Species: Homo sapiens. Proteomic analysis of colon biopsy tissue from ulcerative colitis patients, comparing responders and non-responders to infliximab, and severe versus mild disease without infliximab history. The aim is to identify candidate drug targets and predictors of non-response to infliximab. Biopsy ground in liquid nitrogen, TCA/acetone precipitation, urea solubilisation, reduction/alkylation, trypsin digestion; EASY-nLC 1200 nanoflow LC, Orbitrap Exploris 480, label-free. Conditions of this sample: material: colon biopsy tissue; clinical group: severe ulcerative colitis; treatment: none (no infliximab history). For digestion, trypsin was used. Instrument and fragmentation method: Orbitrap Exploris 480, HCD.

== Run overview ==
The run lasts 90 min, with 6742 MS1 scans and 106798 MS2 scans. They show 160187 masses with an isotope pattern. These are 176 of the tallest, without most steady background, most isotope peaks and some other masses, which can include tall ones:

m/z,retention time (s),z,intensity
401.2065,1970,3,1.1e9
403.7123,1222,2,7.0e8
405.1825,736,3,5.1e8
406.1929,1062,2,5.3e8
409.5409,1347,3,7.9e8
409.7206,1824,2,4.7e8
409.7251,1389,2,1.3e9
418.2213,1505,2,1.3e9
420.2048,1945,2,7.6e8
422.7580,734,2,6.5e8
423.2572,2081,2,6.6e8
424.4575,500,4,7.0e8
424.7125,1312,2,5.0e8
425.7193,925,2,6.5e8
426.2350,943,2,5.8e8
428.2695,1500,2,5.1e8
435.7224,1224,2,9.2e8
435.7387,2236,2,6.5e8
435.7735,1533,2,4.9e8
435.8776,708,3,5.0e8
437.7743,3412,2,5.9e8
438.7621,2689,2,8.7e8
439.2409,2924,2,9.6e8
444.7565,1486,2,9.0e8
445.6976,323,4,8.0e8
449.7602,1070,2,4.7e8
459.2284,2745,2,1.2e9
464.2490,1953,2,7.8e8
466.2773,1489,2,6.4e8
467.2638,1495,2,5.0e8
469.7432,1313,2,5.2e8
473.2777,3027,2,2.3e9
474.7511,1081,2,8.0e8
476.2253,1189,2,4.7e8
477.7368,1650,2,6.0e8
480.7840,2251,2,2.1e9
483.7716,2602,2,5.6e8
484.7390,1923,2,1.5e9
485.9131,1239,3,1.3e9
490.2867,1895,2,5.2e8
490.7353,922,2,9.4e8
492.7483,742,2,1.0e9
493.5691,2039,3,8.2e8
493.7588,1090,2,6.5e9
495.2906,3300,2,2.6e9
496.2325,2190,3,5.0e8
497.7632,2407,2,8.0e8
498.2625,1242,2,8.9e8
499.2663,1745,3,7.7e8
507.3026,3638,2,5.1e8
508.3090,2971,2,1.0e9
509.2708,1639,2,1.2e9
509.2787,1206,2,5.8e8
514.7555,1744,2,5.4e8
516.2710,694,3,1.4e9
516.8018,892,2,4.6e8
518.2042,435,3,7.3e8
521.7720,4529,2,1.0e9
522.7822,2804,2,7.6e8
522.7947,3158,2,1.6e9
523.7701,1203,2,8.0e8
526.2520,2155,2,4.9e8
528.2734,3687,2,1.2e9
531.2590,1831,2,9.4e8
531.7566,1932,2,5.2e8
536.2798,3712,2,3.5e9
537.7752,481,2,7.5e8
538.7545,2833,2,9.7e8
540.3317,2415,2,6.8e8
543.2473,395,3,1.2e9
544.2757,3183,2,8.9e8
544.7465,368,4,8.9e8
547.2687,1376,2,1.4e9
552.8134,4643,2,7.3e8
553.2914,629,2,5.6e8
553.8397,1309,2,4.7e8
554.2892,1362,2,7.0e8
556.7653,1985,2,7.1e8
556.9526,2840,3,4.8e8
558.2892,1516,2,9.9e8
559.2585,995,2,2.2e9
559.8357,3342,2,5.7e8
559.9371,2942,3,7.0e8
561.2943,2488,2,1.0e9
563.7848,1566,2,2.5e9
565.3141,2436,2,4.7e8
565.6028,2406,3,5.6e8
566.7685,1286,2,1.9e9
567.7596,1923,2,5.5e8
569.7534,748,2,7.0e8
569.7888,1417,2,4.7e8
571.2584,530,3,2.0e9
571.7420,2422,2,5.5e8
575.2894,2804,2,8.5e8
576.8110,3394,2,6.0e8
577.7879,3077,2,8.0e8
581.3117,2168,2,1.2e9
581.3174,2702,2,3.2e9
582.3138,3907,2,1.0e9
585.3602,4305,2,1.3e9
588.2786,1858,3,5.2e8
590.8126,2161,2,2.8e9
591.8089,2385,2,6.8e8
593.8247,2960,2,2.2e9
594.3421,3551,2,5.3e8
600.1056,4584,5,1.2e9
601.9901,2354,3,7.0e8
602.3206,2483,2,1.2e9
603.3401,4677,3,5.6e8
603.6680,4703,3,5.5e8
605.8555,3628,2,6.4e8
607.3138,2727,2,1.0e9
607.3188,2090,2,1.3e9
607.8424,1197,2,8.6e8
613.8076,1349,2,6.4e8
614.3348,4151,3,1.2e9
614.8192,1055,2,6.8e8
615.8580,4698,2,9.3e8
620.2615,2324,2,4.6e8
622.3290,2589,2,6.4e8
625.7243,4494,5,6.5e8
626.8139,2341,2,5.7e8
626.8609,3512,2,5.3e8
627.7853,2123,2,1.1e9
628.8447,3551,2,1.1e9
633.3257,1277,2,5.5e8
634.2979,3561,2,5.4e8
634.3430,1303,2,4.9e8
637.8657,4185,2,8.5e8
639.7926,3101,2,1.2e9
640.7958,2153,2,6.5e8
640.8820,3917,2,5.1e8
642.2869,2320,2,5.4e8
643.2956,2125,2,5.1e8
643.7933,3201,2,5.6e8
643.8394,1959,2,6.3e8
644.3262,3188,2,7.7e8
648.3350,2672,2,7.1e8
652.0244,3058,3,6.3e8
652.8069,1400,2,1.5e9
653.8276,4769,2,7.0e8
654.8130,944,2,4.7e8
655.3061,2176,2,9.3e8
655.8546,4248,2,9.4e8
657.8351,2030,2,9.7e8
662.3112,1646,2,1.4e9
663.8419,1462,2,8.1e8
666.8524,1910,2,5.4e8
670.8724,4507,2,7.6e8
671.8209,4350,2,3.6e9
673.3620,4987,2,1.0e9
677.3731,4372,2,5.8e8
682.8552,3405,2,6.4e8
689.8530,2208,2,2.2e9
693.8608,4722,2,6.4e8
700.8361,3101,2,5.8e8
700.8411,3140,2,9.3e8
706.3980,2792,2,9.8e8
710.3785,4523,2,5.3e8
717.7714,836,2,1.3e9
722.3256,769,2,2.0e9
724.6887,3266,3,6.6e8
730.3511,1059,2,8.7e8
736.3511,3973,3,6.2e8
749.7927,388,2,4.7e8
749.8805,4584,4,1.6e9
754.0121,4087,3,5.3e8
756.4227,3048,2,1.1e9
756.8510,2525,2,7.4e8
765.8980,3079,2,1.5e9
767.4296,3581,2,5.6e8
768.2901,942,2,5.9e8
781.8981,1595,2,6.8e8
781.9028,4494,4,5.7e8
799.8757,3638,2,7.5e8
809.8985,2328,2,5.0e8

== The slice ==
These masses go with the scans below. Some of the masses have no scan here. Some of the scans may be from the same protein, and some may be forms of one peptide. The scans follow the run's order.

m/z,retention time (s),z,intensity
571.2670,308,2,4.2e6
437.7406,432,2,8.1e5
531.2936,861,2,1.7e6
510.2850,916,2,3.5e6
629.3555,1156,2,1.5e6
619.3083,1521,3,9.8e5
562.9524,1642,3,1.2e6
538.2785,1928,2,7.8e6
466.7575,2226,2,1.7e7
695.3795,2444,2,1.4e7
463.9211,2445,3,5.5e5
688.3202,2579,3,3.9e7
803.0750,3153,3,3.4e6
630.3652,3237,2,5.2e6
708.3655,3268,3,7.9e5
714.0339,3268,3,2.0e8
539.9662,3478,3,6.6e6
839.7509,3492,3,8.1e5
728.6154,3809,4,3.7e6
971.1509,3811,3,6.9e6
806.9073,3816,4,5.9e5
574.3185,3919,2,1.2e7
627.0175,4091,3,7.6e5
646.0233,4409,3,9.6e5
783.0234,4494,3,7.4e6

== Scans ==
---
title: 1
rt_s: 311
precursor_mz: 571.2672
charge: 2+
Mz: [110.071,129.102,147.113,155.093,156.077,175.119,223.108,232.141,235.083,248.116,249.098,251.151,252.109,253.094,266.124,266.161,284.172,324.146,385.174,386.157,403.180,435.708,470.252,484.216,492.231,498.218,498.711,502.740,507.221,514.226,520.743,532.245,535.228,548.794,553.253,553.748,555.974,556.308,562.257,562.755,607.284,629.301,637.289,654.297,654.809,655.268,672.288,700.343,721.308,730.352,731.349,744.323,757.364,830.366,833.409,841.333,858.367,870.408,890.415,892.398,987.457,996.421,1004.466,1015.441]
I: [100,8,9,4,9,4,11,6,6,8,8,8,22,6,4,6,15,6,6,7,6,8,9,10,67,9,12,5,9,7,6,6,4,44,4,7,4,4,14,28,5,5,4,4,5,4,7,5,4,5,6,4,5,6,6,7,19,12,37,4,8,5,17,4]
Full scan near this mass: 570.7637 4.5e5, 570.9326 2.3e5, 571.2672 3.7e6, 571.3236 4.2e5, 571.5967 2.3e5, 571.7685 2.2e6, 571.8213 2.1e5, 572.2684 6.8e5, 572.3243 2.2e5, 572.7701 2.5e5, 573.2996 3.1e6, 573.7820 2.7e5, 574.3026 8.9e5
Matched peaks: y1 +K 147.113; y2 +H 284.172; y3 +W 470.252; y6 +PEH 833.409; y7 +G 890.415; y8 +N 1004.466; y8²⁺ 502.740; b2 +HN 252.109; b5 +GPE 535.228; b6 +H 672.288; b7 +W 858.367; b8²⁺ +H 498.218; y1-H2O 129.102; y2-H2O 266.161; y8-NH3 987.457; b2-NH3 235.083; b6-NH3 655.268; b7-NH3 841.333; a7 830.366; p-H2O²⁺ 562.257; p-NH3²⁺ 562.755; internal HW 324.146; H immonium 110.071
Candidates, best first:
  HNGPEHWHK - 99%

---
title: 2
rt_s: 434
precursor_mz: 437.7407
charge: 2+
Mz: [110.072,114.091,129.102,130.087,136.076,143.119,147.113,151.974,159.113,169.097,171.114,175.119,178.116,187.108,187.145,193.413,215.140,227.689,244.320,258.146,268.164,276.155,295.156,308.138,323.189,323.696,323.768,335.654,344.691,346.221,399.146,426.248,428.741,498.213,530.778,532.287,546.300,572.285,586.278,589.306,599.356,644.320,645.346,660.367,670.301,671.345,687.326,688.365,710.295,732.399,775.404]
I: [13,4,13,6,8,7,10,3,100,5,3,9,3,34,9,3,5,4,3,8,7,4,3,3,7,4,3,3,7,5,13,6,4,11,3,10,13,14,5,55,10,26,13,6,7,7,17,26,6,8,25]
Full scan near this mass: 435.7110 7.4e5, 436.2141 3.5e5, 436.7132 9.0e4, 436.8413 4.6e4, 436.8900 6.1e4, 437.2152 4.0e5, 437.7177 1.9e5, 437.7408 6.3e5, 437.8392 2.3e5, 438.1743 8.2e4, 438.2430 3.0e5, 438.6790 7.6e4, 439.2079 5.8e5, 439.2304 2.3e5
Matched peaks: y1 +R 175.119; y2 +K(+43.01) 346.221; y4 +GE 532.287; y5 +G 589.306; y5²⁺ 295.156; y6²⁺ +V 344.691; y7 +S 775.404; b2 +VS 187.108; y5-NH3 572.285; y6-NH3 671.345; b2-H2O 169.097; b3-H2O 268.164; a2 159.113; p-H2O²⁺ 428.741
Candidates, best first:
  VSVGGEK(+43.01)R - 90%

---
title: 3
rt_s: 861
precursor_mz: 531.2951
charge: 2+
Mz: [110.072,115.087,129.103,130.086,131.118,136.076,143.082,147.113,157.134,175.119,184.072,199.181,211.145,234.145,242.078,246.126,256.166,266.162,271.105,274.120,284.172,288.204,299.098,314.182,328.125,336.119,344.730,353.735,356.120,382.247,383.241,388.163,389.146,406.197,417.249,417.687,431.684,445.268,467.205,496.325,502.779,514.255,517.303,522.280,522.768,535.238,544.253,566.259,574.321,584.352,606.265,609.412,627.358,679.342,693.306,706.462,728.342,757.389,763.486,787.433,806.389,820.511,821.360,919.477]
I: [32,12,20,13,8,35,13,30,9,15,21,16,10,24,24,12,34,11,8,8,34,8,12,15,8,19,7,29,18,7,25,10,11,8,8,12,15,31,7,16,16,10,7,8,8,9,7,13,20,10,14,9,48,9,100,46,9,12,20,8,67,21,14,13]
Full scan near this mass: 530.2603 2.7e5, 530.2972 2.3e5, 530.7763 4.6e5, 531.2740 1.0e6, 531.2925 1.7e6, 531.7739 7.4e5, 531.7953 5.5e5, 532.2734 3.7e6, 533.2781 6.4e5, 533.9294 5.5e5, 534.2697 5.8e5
Matched peaks: y1 +K 147.113; y2 +H 284.172; y3 +V 383.241; y4 +I 496.325; y5 +L 609.412; y6 +P 706.462; y6²⁺ 353.735; y7 +G 763.486; y7²⁺ 382.247; y8 +G 820.511; y9²⁺ +S(-18.01) 445.268; y10²⁺ +D 502.779; b3 +GDS(-18.01) 242.078; b4 +G 299.098; b5 +G 356.120; b7 +PL 566.259; b8 +I 679.342; y1-H2O 129.103; y1-NH3 130.086; y2-H2O 266.162; a4 271.105; a5 328.125; p-H2O²⁺ 522.280; internal S(-18.01)GG 184.072; H immonium 110.072
Candidates, best first:
  GDS(-18.01)GGPLIVHK - 85%
  GD(-18.01)SGGPLIVHK - 5%
Too few site-determining ions to place the modification firmly.

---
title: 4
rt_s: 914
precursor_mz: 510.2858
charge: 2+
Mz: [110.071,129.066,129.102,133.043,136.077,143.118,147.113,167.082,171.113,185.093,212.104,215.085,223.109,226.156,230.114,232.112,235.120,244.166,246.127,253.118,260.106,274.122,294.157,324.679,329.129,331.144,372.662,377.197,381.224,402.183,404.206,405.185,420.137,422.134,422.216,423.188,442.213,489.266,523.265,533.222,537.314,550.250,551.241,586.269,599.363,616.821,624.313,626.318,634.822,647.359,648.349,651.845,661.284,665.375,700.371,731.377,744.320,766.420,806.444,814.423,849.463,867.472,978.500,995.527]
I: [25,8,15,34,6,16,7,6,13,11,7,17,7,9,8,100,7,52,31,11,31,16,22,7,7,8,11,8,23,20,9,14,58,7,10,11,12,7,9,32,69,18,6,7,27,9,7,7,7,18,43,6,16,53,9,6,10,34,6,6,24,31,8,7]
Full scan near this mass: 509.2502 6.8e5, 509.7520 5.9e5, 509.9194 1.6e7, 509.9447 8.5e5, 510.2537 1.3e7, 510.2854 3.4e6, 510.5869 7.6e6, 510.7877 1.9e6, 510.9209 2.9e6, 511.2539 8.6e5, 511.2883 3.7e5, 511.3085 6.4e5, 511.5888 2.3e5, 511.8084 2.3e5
Matched peaks: no assignments
Candidates, best first: no peptide assigned

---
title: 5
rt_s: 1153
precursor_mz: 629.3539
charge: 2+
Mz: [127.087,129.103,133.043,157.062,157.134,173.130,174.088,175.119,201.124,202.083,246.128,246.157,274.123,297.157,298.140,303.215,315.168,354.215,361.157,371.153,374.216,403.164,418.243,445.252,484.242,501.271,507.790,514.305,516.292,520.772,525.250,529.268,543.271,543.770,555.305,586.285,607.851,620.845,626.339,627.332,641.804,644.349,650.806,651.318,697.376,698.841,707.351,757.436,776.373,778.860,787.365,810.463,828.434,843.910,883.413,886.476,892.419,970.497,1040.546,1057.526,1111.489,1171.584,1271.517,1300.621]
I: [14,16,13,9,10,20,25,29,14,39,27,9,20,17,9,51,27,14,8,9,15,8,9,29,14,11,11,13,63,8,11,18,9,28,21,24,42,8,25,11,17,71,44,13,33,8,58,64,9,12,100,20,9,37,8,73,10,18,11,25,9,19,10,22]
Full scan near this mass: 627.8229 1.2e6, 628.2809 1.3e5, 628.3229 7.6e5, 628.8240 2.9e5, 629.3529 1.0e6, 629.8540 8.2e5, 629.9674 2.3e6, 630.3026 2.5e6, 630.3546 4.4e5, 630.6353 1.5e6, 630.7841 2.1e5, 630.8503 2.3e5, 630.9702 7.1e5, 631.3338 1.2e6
Matched peaks: y1 +R 175.119; y2 +A 246.157; y3 +Q 374.216; y4 +A 445.252; y5 +A 516.292; y6 +Q 644.349; y7 +L 757.436; y8 +E 886.476; b2 +LS 201.124; b4 +K(+43.01)E 501.271; y9-NH3 1040.546; b3-H2O 354.215; b4-NH3 484.242; a2 173.130; p-NH3²⁺ 620.845
Candidates, best first:
  LSK(+43.01)ELQAAQAR - 90%

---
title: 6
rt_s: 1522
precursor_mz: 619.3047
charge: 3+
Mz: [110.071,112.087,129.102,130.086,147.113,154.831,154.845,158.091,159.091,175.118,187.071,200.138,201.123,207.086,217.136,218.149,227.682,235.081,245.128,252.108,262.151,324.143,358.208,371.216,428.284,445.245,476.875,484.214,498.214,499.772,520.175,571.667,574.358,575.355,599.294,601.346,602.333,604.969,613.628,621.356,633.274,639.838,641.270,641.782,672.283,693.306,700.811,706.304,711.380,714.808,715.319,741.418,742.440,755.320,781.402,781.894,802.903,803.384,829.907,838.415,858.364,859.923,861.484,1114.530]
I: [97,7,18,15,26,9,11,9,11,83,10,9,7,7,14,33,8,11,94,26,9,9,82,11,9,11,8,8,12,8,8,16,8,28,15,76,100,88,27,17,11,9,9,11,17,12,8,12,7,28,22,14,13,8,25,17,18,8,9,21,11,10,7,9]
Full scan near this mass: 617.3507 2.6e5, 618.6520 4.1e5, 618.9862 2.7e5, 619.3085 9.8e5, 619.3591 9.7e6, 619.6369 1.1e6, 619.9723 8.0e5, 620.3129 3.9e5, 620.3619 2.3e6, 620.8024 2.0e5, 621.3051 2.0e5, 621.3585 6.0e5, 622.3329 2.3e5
Relative to scan 1, the neutral mass is about 714.37 Da heavier. Shared peaks include that scan's b2, b6, b7, b8²⁺ and y1. Moved by the same mass, divided by the ion's charge: scan 1's y8²⁺ to 859.923 (y14²⁺ here).
Matched peaks: y1 +K 147.113; y2 +A 218.149; y4 +PI 428.284; y5 +F 575.355; y7 +K(+43.01)D 861.484; y8²⁺ +H 499.772; y13²⁺ 802.903; y14²⁺ +N 859.923; b2 +HN 252.108; b6 672.283; b7 +W 858.364; b8²⁺ +H 498.214; b10²⁺ +K(+43.01)D 641.270; b11²⁺ +F 714.808; y1-H2O 129.102; y1-NH3 130.086; y2-H2O 200.138; y2-NH3 201.123; b2-NH3 235.081; b11-NH3²⁺ 706.304; p-NH3³⁺ 613.628; internal FPI 358.208; H immonium 110.071; W immonium 159.091
Candidates, best first:
  HNGPEHWHK(+43.01)DFPIAK - 90%

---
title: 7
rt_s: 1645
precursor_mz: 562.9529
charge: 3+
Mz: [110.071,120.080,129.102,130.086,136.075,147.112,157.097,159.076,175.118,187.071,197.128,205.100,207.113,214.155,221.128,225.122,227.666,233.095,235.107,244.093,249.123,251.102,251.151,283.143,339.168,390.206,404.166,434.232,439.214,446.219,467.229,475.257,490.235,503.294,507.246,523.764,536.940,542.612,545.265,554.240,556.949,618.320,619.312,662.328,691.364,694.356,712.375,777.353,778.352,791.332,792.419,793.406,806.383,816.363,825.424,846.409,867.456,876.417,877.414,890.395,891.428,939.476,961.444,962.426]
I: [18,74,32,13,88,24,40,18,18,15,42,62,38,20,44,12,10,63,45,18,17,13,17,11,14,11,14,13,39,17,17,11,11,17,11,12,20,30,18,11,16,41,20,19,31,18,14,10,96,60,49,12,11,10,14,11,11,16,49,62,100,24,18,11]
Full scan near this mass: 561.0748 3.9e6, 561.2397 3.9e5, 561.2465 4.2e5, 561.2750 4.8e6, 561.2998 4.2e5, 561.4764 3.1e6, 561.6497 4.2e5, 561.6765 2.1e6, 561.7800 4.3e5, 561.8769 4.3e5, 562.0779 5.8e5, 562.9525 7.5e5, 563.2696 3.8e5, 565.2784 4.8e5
Matched peaks: y1 +K 147.112; y8²⁺ 545.265; b6 712.375; y1-H2O 129.102; y1-NH3 130.086; b2-NH3 225.122; b3-NH3 339.168; b4-H2O 467.229; b6-H2O 694.356; a2 214.155; p-H2O³⁺ 556.949; H immonium 110.071; Y immonium 136.075
Candidates, best first:
  QLNEINYEDHK(+43.01)LK - 40%

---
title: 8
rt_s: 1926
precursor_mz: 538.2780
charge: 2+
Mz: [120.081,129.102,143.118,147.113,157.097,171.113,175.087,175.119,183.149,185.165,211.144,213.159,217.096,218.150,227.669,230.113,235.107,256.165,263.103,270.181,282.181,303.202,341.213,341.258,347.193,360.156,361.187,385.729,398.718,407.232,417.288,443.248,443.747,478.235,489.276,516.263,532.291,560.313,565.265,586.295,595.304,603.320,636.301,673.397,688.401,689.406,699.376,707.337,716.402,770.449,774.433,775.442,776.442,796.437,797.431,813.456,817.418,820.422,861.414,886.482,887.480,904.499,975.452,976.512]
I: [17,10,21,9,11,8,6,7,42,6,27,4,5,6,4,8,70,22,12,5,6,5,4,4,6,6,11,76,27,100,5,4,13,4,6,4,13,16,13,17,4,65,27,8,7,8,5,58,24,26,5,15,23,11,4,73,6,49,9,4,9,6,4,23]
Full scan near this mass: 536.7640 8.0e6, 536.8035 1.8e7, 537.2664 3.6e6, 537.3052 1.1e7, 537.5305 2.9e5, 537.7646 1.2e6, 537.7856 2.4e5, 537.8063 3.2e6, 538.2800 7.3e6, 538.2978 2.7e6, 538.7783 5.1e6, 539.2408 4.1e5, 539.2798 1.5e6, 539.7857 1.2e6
Matched peaks: y1 +R 175.119; y3 +GE 361.187; y4 +K(+43.01) 532.291; y5 +A 603.320; y6 +I 716.402; y7 +P 813.456; y7²⁺ 407.232; b2 +DF 263.103; b3 +P 360.156; y5-NH3 586.295; y6-NH3 699.376; y7-NH3 796.437; y7-NH3²⁺ 398.718; a2 235.107; internal PI-CO 183.149; internal PI 211.144; internal PIA 282.181; F immonium 120.081
Candidates, best first:
  DFPIAK(+43.01)GER - 90%

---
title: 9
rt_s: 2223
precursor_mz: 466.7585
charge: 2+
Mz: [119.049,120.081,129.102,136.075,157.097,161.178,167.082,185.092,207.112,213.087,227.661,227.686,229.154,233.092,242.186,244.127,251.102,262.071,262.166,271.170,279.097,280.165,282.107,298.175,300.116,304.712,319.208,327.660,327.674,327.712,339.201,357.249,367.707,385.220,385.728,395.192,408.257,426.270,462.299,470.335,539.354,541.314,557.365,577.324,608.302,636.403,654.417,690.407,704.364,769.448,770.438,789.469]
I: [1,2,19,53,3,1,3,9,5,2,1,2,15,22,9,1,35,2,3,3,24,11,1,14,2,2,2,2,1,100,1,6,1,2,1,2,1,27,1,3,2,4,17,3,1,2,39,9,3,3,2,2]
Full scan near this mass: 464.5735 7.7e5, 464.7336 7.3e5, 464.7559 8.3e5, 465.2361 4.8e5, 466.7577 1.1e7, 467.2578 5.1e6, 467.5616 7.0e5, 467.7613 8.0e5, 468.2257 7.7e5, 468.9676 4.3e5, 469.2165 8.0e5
Matched peaks: y2 +PL 229.154; y3 +K 357.249; y4 +L 470.335; y5 +S 557.365; y6 +P 654.417; y6²⁺ 327.712; y7 +D 769.448; b2 +YD 279.097; b6 704.364; y5-H2O 539.354; y6-H2O 636.403; a2 251.102; internal PS-CO 157.097; internal PS-H2O 167.082; internal PS 185.092; internal DP 213.087; internal LK 242.186; internal PSL-H2O 280.165; internal DPS-H2O 282.107; internal PSL 298.175; internal DPS 300.116; internal PSLK 426.270; Y immonium 136.075
Candidates, best first:
  YDPSLKPL - 99%

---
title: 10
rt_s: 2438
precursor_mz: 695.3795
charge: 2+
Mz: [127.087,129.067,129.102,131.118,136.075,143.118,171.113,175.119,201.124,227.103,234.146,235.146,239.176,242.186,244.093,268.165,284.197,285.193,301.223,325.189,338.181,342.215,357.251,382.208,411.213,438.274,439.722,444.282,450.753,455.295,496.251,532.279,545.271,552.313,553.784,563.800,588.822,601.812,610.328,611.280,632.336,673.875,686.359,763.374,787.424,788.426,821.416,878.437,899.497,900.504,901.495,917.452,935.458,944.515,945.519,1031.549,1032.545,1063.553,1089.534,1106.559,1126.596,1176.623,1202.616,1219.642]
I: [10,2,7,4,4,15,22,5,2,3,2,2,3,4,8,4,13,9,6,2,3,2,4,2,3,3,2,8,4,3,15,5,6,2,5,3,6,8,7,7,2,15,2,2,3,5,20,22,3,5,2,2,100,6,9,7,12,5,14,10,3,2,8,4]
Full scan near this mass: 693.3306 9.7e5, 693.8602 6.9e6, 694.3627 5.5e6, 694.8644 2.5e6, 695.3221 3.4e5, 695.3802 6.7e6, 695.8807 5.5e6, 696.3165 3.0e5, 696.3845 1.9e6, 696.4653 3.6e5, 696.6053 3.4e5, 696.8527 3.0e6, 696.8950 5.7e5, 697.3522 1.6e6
Matched peaks: y1 +R 175.119; y2 +Y 338.181; y4 +GT 496.251; y5 +D 611.280; y7 +PL 821.416; y7²⁺ 411.213; y8 +G 878.437; y8²⁺ 439.722; y9 +G 935.458; y10 +K(+43.01) 1106.559; y10²⁺ 553.784; y11 +L 1219.642; y11²⁺ 610.328; b2 +AV 171.113; b3 +L 284.197; b4 +K(+43.01) 455.295; y9-H2O 917.452; y10-NH3 1089.534; y10-NH3²⁺ 545.271; y11-NH3 1202.616; y11-NH3²⁺ 601.812; b4-NH3 438.274; b6-NH3 552.313; b7-NH3²⁺ 325.189; a2 143.118; internal GPL 268.165; internal LK(+43.01) 285.193; internal LK(+43.01)G 342.215; Y immonium 136.075
Candidates, best first:
  AVLK(+43.01)GGPLDGTYR - 90%

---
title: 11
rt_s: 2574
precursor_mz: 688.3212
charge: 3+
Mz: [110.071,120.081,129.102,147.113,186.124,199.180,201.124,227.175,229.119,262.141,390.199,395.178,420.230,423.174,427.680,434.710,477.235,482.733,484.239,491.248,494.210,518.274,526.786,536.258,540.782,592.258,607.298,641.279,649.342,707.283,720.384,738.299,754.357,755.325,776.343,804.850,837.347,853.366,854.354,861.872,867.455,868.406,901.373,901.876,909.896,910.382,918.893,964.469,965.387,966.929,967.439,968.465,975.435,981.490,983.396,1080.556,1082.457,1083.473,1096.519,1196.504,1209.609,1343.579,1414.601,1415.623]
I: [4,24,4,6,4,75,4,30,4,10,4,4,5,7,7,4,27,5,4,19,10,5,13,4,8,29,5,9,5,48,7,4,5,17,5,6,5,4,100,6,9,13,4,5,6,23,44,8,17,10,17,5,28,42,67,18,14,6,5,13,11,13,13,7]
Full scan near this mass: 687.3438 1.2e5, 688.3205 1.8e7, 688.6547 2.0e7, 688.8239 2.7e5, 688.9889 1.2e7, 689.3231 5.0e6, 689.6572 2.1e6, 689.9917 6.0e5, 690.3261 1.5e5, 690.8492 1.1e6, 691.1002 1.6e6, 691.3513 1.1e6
Matched peaks: y1 +K 147.113; y2 +D 262.141; y3 +Q 390.199; y4 +S 477.235; y5 +D 592.258; y6 +D 707.283; y7 +F 854.354; y7²⁺ 427.680; y8 +E 983.396; y9 +V 1082.457; y10 +N 1196.504; y11 +F 1343.579; y12 +A 1414.601; y13²⁺ +H 776.343; y14²⁺ +G 804.850; y15²⁺ +N 861.872; y16²⁺ +N 918.893; y17²⁺ +L 975.435; b2 +IL 227.175; b6 649.342; b7 +A 720.384; b8 +F 867.455; b9 +N 981.490; b9²⁺ 491.248; b10 +V 1080.556; b10²⁺ 540.782; b11 +E 1209.609; y1-H2O 129.102; y8-H2O 965.387; y15-NH3²⁺ 853.366; y16-H2O²⁺ 909.896; y16-NH3²⁺ 910.382; y17-NH3²⁺ 966.929; b9-NH3 964.469; b9-NH3²⁺ 482.733; a2 199.180; internal VE-CO 201.124; internal VE 229.119; internal NNGH 423.174; H immonium 110.071; F immonium 120.081; y17-NH3²⁺ M+1 967.439
Candidates, best first:
  ILNNGHAFNVEFDDSQDK - 99%

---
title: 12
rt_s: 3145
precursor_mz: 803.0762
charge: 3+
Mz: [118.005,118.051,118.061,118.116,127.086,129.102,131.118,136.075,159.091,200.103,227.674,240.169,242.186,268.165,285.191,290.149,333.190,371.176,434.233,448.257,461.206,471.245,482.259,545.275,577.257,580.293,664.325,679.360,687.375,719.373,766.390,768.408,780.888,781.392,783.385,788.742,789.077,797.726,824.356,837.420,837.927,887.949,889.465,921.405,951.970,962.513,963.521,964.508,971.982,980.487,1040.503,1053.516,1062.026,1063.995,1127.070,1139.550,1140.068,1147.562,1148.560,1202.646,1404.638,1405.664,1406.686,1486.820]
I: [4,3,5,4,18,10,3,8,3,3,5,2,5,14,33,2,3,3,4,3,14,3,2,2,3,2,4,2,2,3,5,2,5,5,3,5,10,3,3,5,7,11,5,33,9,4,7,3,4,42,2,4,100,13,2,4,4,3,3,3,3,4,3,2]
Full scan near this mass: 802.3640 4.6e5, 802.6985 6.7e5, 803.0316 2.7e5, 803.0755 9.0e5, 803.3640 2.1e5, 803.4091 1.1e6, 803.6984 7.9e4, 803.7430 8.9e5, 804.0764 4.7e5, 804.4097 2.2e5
Matched peaks: y4 434.233; y6 +TE 664.325; y7 +C(+57.02) 824.356; y8 +P 921.405; y8²⁺ 461.206; y12 1404.638; y13²⁺ +R 780.888; y14²⁺ +I 837.420; y15²⁺ +T 887.949; y16²⁺ +Q 951.970; y17²⁺ +G 980.487; y18²⁺ +Y 1062.026; y19²⁺ +K(+43.01) 1147.562; b2 +LK(+43.01) 285.191; b3 +Y 448.257; b11²⁺ 687.375; b12 +L 1486.820; y5-H2O 545.275; y17-NH3²⁺ 971.982; y18-NH3²⁺ 1053.516; b2-NH3 268.165; internal PIC(+57.02) 371.176; Y immonium 136.075; y13²⁺ M+1 781.392; y14²⁺ M+1 837.927
Candidates, best first:
  LK(+43.01)YGQTIRPIC(+57.02)LPC(+57.02)TEGTTR - 90%

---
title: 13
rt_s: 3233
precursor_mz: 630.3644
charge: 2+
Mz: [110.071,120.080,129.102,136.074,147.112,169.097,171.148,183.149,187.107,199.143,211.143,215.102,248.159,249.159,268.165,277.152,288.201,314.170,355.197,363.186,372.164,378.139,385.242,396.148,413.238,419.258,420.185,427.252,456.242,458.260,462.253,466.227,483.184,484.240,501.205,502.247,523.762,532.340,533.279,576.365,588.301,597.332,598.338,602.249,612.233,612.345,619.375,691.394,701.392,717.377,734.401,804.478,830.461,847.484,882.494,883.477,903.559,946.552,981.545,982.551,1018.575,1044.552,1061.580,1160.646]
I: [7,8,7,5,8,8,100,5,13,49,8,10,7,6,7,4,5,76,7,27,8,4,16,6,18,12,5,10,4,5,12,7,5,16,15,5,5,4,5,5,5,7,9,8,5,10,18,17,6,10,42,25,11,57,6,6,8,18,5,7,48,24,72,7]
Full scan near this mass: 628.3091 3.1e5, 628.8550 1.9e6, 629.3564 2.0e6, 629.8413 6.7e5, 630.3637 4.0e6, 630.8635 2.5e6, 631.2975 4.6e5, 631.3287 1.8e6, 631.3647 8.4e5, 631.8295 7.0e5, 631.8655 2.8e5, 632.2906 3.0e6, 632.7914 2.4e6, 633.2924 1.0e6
Matched peaks: y1 +K 147.112; y2 +T 248.159; y3 +K(+43.01) 419.258; y4 +I 532.340; y5 +S 619.375; y6 +D 734.401; y7 +L 847.484; y8 +V 946.552; y9 +D 1061.580; y10 +V 1160.646; b2 +VV 199.143; b3 +D 314.170; b4 +V 413.238; y1-H2O 129.102; y6-NH3 717.377; y7-NH3 830.461; y9-NH3 1044.552; a2 171.148; a4 385.242; internal VD-CO 187.107; internal VD 215.102; internal VDVL 427.252
Candidates, best first:
  VVDVLDSIK(+43.01)TK - 90%

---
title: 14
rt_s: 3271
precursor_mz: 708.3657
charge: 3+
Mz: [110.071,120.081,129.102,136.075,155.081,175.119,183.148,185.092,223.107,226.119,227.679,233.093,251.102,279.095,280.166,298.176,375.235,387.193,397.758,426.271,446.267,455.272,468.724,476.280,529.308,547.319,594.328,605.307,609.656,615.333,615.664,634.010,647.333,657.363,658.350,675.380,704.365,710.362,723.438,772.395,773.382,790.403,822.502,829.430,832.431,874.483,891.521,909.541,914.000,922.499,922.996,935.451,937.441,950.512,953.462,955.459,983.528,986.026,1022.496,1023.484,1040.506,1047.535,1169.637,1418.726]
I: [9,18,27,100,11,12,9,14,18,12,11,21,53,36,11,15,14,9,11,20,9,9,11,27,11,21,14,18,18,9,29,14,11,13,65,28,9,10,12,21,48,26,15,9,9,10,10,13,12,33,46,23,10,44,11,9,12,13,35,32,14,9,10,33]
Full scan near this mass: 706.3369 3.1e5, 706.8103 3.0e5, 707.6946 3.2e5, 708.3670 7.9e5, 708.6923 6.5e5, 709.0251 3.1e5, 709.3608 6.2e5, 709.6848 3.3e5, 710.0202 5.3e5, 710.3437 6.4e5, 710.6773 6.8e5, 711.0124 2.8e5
Matched peaks: no assignments
Candidates, best first: unassigned

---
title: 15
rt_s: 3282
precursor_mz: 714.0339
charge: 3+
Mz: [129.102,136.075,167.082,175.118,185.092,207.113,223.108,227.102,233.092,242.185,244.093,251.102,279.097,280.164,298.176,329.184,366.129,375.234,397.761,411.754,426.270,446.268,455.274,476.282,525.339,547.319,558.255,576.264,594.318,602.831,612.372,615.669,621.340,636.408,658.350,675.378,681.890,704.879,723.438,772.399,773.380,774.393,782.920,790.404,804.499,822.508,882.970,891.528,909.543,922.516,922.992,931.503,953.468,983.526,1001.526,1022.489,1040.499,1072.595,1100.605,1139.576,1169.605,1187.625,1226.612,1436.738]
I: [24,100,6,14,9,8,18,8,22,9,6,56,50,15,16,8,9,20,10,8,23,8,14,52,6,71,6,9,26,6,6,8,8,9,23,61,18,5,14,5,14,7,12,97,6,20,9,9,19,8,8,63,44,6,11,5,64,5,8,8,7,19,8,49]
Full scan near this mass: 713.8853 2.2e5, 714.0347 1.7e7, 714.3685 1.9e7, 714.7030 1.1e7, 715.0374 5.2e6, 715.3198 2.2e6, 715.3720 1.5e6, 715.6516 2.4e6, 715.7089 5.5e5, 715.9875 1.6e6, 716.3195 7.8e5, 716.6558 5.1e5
Compared with scan 9, this peptide measures about 1207.58 Da heavier. Recurring here: scan 9's b2. Shifted by that mass, divided by the ion's charge: that scan's y2 to 1436.738 (y13 here), y6²⁺ to 931.503 (y17²⁺ here).
Matched peaks: y1 +R 175.118; y3 +SL 375.234; y4 +T 476.282; y5 +A 547.319; y6 +Q 675.378; y7 +D 790.404; y8 +Y 953.468; y9 +S 1040.499; y10 +V 1139.576; y13 +PLS 1436.738; y14²⁺ +K 782.920; y16²⁺ +SL 882.970; y17²⁺ +P 931.503; y17³⁺ 621.340; b2 +YD 279.097; b5 +PSL 576.264; b9 1001.526; b10 +V 1100.605; b11 +S 1187.625; b11²⁺ 594.318; y6-NH3 658.350; y6-H2O²⁺ 329.184; y7-H2O 772.399; y7-NH3 773.380; y9-H2O 1022.489; y17-NH3²⁺ 922.992; b5-H2O 558.255; b9-H2O 983.526; a2 251.102; a10 1072.595; internal PS-H2O 167.082; internal PS 185.092; internal LK 242.185; internal DQ 244.093; internal PSL-H2O 280.164; internal PSL 298.176; internal SYD 366.129; internal PSLK 426.270; internal PSLKPL 636.408; Y immonium 136.075
Candidates, best first:
  YDPSLKPLSVSYDQATSLR - 99%

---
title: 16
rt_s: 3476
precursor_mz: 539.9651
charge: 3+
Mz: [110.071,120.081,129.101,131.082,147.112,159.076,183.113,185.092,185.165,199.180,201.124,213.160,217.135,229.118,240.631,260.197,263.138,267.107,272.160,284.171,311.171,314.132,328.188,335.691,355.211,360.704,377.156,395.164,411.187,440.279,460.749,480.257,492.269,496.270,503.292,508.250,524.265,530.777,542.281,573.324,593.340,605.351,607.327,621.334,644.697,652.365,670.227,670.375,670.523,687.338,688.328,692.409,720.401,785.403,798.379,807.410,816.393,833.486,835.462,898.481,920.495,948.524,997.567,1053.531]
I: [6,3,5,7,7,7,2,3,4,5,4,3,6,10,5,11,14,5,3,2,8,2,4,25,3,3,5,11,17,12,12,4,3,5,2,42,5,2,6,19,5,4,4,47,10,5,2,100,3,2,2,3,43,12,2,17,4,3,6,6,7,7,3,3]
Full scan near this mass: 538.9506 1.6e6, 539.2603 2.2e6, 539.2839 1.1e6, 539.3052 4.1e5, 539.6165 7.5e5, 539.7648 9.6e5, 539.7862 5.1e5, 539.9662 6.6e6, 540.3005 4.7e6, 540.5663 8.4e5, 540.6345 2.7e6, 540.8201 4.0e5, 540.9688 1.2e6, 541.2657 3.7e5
Matched peaks: y1 +K 147.112; y2 +L 260.197; y5 +PTD 573.324; y6 +P 670.375; y6²⁺ 335.691; y7 +D 785.403; y8 +L 898.481; b2 +HE 267.107; b3 +Q 395.164; b4 +I 508.250; b5 +L 621.334; b5²⁺ 311.171; b6 +V 720.401; b6²⁺ 360.704; b7 +L 833.486; y1-H2O 129.101; y6-H2O 652.365; b3-H2O 377.156; a4 480.257; a5 593.340; a6 692.409; internal LV-CO 185.165; internal LD-CO 201.124; internal LV 213.160; internal LD 229.118; internal PTD 314.132; internal VLD 328.188; internal DPPT 411.187; H immonium 110.071
Candidates, best first:
  HEQILVLDPPTDLK - 99%

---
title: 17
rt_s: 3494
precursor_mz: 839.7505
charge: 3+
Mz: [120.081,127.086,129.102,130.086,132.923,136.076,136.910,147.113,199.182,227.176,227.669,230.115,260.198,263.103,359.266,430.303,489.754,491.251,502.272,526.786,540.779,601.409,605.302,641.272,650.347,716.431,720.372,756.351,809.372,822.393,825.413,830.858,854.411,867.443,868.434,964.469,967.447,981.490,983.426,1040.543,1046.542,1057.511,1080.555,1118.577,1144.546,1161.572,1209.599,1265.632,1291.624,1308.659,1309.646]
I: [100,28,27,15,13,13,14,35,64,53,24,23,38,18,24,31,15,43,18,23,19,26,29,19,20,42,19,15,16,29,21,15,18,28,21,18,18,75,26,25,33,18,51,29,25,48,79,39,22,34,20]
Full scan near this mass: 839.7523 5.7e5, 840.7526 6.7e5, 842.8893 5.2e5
Compared with scan 11, this peptide measures about 454.29 Da heavier. Recurring here: scan 11's b7, b8, b9, b9²⁺, b10, b10²⁺, b11 and y1. Moved by the same mass: scan 11's y2 to 716.431 (y6 here), y5 to 1046.542 (y9 here), y6 to 1161.572 (y10 here), y7 to 1308.659 (y11 here).
Matched peaks: y1 +K 147.113; y2 +L 260.198; y3 +V 359.266; y4 +A 430.303; y5 +K(+43.01) 601.409; y6 +D 716.431; y9 +DSQ 1046.542; y10 +D 1161.572; y11 +F 1308.659; b2 +IL 227.176; b7 720.372; b8 +F 867.443; b9 +N 981.490; b9²⁺ 491.251; b10 +V 1080.555; b10²⁺ 540.779; b11 +E 1209.599; b11²⁺ 605.302; y1-H2O 129.102; y1-NH3 130.086; y10-NH3 1144.546; y11-NH3 1291.624; b9-NH3 964.469; a2 199.182; internal FD 263.103; F immonium 120.081
Candidates, best first:
  ILNNGHAFNVEFDDSQDK(+43.01)AVLK - 90%

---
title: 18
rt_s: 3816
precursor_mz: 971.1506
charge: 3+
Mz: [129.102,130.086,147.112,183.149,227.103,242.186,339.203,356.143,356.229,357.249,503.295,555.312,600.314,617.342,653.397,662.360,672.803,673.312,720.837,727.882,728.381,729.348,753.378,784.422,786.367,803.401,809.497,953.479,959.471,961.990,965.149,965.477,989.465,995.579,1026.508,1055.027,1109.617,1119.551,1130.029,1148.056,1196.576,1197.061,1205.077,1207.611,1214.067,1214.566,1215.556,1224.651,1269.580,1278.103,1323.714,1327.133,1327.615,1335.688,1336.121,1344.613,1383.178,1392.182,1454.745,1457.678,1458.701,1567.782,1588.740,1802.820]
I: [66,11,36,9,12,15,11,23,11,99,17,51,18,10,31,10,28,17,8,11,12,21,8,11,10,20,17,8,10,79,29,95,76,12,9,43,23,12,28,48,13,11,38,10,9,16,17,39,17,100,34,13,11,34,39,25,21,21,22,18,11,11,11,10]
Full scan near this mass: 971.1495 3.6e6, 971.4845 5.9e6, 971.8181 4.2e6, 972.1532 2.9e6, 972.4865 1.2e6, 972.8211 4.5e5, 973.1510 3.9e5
Matched peaks: y1 +K 147.112; y3 +PL 357.249; y6 +PAQ 653.397; y7 +R 809.497; y8 +W 995.579; y9 +N 1109.617; y9²⁺ 555.312; y10 +D 1224.651; y11 +V 1323.714; y11²⁺ 662.360; y12 +M 1454.745; y12²⁺ 727.882; y13²⁺ +L 784.422; y16²⁺ +PEE 961.990; y17²⁺ +E 1026.508; y18²⁺ +G 1055.027; y19²⁺ +E 1119.551; y20²⁺ +G 1148.056; y21²⁺ +N 1205.077; y24²⁺ +LNF 1392.182; b2 +KL 242.186; b3 +N 356.229; b4 +F 503.295; b5 +N 617.342; b7 +GE 803.401; b9 +GE 989.465; b11 +PE 1215.556; b12 +E 1344.613; b12²⁺ 672.803; b13 +L 1457.678; b13²⁺ 729.348; b14 +M 1588.740; b16 +VD 1802.820; b19²⁺ +NWR 1130.029; b21²⁺ +PA 1214.067; b22²⁺ +Q 1278.103; b24²⁺ +PL 1383.178; y1-H2O 129.102; y1-NH3 130.086; y10-NH3 1207.611; y16-NH3²⁺ 953.479; y21-NH3²⁺ 1196.576; y23-NH3²⁺ 1327.133; b3-NH3 339.203; b5-NH3 600.314; b7-NH3 786.367; b13-NH3²⁺ 720.837; b22-NH3²⁺ 1269.580; p-H2O³⁺ 965.149; p-NH3³⁺ 965.477; internal EP 227.103; internal EPE 356.143; y12²⁺ M+1 728.381; b21²⁺ M+1 1214.566
Candidates, best first:
  KLNFNGEGEPEELMVDNWRPAQPLK - 99%

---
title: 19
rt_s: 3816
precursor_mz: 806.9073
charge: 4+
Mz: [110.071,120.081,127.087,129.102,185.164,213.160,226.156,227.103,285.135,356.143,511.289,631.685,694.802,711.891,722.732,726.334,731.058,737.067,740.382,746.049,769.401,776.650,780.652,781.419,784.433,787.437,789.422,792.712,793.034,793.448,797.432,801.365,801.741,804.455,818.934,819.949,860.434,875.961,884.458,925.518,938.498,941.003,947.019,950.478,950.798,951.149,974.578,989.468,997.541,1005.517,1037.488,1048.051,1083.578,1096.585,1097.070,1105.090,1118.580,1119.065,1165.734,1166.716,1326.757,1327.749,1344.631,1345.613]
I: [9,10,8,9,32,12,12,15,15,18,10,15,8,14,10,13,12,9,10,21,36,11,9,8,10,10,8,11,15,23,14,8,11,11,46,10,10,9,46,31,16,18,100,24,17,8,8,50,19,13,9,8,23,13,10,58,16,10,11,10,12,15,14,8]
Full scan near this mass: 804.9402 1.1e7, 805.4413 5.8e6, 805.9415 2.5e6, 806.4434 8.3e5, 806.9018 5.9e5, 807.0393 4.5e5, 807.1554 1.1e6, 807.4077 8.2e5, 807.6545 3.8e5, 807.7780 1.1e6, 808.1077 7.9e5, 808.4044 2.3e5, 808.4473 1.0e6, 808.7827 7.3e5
Matched peaks: y11²⁺ 711.891; y12²⁺ +D 769.401; y13²⁺ +V 818.934; y14²⁺ +M 884.458; y15²⁺ +L 941.003; y16²⁺ +E 1005.517; y18²⁺ +PE 1118.580; y18³⁺ 746.049; b8 860.434; b9 +E 989.468; b12 +PEE 1344.631; y6-NH3 781.419; internal EPE 356.143; F immonium 120.081
Candidates, best first:
  KLNFNGEGEPEELMVDNWRPAQPLK(+43.01)NR - 30%

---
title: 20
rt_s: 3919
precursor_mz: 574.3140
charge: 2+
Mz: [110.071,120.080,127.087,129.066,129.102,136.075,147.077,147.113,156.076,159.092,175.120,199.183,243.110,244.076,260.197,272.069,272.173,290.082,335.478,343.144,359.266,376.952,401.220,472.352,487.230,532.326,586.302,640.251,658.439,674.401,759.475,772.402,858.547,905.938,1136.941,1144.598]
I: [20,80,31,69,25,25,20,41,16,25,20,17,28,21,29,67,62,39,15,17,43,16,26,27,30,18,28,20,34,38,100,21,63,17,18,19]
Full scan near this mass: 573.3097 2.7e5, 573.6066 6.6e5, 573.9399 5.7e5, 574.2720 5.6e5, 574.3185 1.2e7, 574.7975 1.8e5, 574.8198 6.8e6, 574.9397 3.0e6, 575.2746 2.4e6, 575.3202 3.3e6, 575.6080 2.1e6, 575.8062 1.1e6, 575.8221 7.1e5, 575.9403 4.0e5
Matched peaks: y1 +K 147.113; y2 +L 260.197; y3 +V 359.266; y4 +I 472.352; y6 +TW 759.475; y7 +V 858.547; b2 +EC(+57.02) 290.082; y1-H2O 129.102; b2-H2O 272.069; internal TWI 401.220; W immonium 159.092
Candidates, best first:
  EC(+57.02)VTWIVLK - 99%

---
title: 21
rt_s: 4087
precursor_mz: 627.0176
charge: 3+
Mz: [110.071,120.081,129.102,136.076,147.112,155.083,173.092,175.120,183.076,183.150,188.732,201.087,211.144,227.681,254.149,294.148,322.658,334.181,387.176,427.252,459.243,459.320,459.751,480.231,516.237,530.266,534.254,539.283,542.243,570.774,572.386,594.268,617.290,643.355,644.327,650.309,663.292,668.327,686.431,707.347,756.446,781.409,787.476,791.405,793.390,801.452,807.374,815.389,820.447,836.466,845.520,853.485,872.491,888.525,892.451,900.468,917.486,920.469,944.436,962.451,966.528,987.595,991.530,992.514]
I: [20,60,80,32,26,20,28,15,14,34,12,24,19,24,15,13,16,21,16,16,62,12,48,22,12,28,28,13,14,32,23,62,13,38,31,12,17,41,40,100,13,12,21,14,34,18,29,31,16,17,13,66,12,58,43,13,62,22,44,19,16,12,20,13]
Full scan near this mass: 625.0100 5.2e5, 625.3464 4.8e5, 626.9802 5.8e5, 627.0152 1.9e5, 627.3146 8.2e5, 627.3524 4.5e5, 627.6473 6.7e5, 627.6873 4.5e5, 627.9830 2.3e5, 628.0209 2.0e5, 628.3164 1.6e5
Matched peaks: y1 +R 175.120; y4 +LK(+43.01)L 572.386; y5 +N 686.431; y6 +T 787.476; y7 +T 888.525; y8 +V 987.595; b7 793.390; b8 +V 892.451; b9 +V 991.530; y11-NH3²⁺ 643.355; F immonium 120.081
Candidates, best first:
  FKGPFTDVVTTNLK(+43.01)LR - 40%

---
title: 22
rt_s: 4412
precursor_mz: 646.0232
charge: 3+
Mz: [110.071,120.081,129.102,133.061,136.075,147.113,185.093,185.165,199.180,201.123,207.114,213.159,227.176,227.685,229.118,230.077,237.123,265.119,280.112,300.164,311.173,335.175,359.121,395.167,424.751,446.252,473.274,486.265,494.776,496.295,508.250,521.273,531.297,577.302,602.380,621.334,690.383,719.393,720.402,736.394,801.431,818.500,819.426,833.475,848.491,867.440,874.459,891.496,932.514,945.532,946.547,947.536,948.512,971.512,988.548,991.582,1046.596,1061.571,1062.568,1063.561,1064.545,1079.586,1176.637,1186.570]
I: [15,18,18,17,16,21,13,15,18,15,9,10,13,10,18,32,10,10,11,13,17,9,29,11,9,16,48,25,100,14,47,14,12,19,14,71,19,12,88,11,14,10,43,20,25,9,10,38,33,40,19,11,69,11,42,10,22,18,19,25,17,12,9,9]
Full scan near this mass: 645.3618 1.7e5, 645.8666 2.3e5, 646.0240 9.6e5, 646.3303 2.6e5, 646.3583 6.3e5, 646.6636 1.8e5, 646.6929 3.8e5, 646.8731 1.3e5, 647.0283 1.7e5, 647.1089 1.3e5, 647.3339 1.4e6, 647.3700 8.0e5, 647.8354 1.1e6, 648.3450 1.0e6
Against scan 16, this peptide measures about 318.17 Da heavier. The peaks in common include scan 16's b3, b4, b5, b5²⁺, b6 and y1. Shifted by that mass, divided by the ion's charge: scan 16's y5 to 891.496 (y7 here), y6 to 988.548 (y8 here), y6²⁺ to 494.776 (y8²⁺ here).
Matched peaks: y1 +K 147.113; y7 891.496; y7²⁺ 446.252; y8 +P 988.548; y8²⁺ 494.776; b3 +HEQ 395.167; b4 +I 508.250; b5 +L 621.334; b5²⁺ 311.173; b6 +V 720.402; b8 +LD 948.512; b13²⁺ 736.394; y1-H2O 129.102; y7-NH3 874.459; y8-NH3 971.512; y8-NH3²⁺ 486.265; internal LV-CO 185.165; internal IL-CO 199.180; internal LD-CO 201.123; internal LV 213.159; internal IL 227.176; internal LD 229.118; H immonium 110.071; F immonium 120.081
Candidates, best first:
  HEQILVLDPPTDLK(+43.01)FK - 80%
  HEQILVLDPPTDLKFK(+43.01) - 10%
Too few site-determining ions to place the modification firmly.

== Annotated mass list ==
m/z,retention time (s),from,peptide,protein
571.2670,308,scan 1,HNGPEHWHK,CA2
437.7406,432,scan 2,VSVGGEK(+43.01)R,CFB
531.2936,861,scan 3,GDS(-18.01)GGPLIVHK (site uncertain),CFB
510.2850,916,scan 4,not assigned,-
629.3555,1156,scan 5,LSK(+43.01)ELQAAQAR,APOE
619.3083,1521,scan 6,HNGPEHWHK(+43.01)DFPIAK,CA2
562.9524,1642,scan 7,QLNEINYEDHK(+43.01)LK (only a guess),"CFB, if the peptide is right"
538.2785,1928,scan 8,DFPIAK(+43.01)GER,CA2
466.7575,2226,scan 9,YDPSLKPL,CA2
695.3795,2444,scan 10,AVLK(+43.01)GGPLDGTYR,CA2
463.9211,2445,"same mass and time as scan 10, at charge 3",AVLK(+43.01)GGPLDGTYR,CA2
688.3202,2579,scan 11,ILNNGHAFNVEFDDSQDK,CA2
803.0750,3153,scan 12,LK(+43.01)YGQTIRPIC(+57.02)LPC(+57.02)TEGTTR,CFB
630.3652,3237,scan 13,VVDVLDSIK(+43.01)TK,CA2
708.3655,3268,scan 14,not assigned,-
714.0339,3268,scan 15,YDPSLKPLSVSYDQATSLR,CA2
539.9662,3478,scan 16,HEQILVLDPPTDLK,VAPA
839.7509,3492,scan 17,ILNNGHAFNVEFDDSQDK(+43.01)AVLK,CA2
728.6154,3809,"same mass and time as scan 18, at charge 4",KLNFNGEGEPEELMVDNWRPAQPLK,CA2
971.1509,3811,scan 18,KLNFNGEGEPEELMVDNWRPAQPLK,CA2
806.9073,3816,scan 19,KLNFNGEGEPEELMVDNWRPAQPLK(+43.01)NR (only a guess),"CA2, if the peptide is right"
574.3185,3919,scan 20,EC(+57.02)VTWIVLK,CA2
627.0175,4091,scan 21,FKGPFTDVVTTNLK(+43.01)LR (only a guess),"VAPA, if the peptide is right"
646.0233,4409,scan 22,HEQILVLDPPTDLK(+43.01)FK (site uncertain),VAPA
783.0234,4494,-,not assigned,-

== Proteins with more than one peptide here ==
- Scans 1, 6, 8, 9, 10, 11, 13, 15, 17, 18 and 20: 11 peptides of Carbonic anhydrase 2 (CA2, P00918). These scans cover residues 10-27, 40-89, 159-169, 204-212 and 227-251 of its 260 residues. Scan 19 may belong here too.
- Scans 2, 3 and 12: 3 peptides of Complement factor B (CFB, P00751). These scans cover residues 539-546, 586-605 and 697-707 of its 764 residues. Scan 7 may belong here too.
- Scans 16 and 22: 2 peptides of Vesicle-associated membrane protein-associated protein A (VAPA, Q9P0L0). These scans cover residues 11-26 of its 249 residues. Scan 21 may belong here too.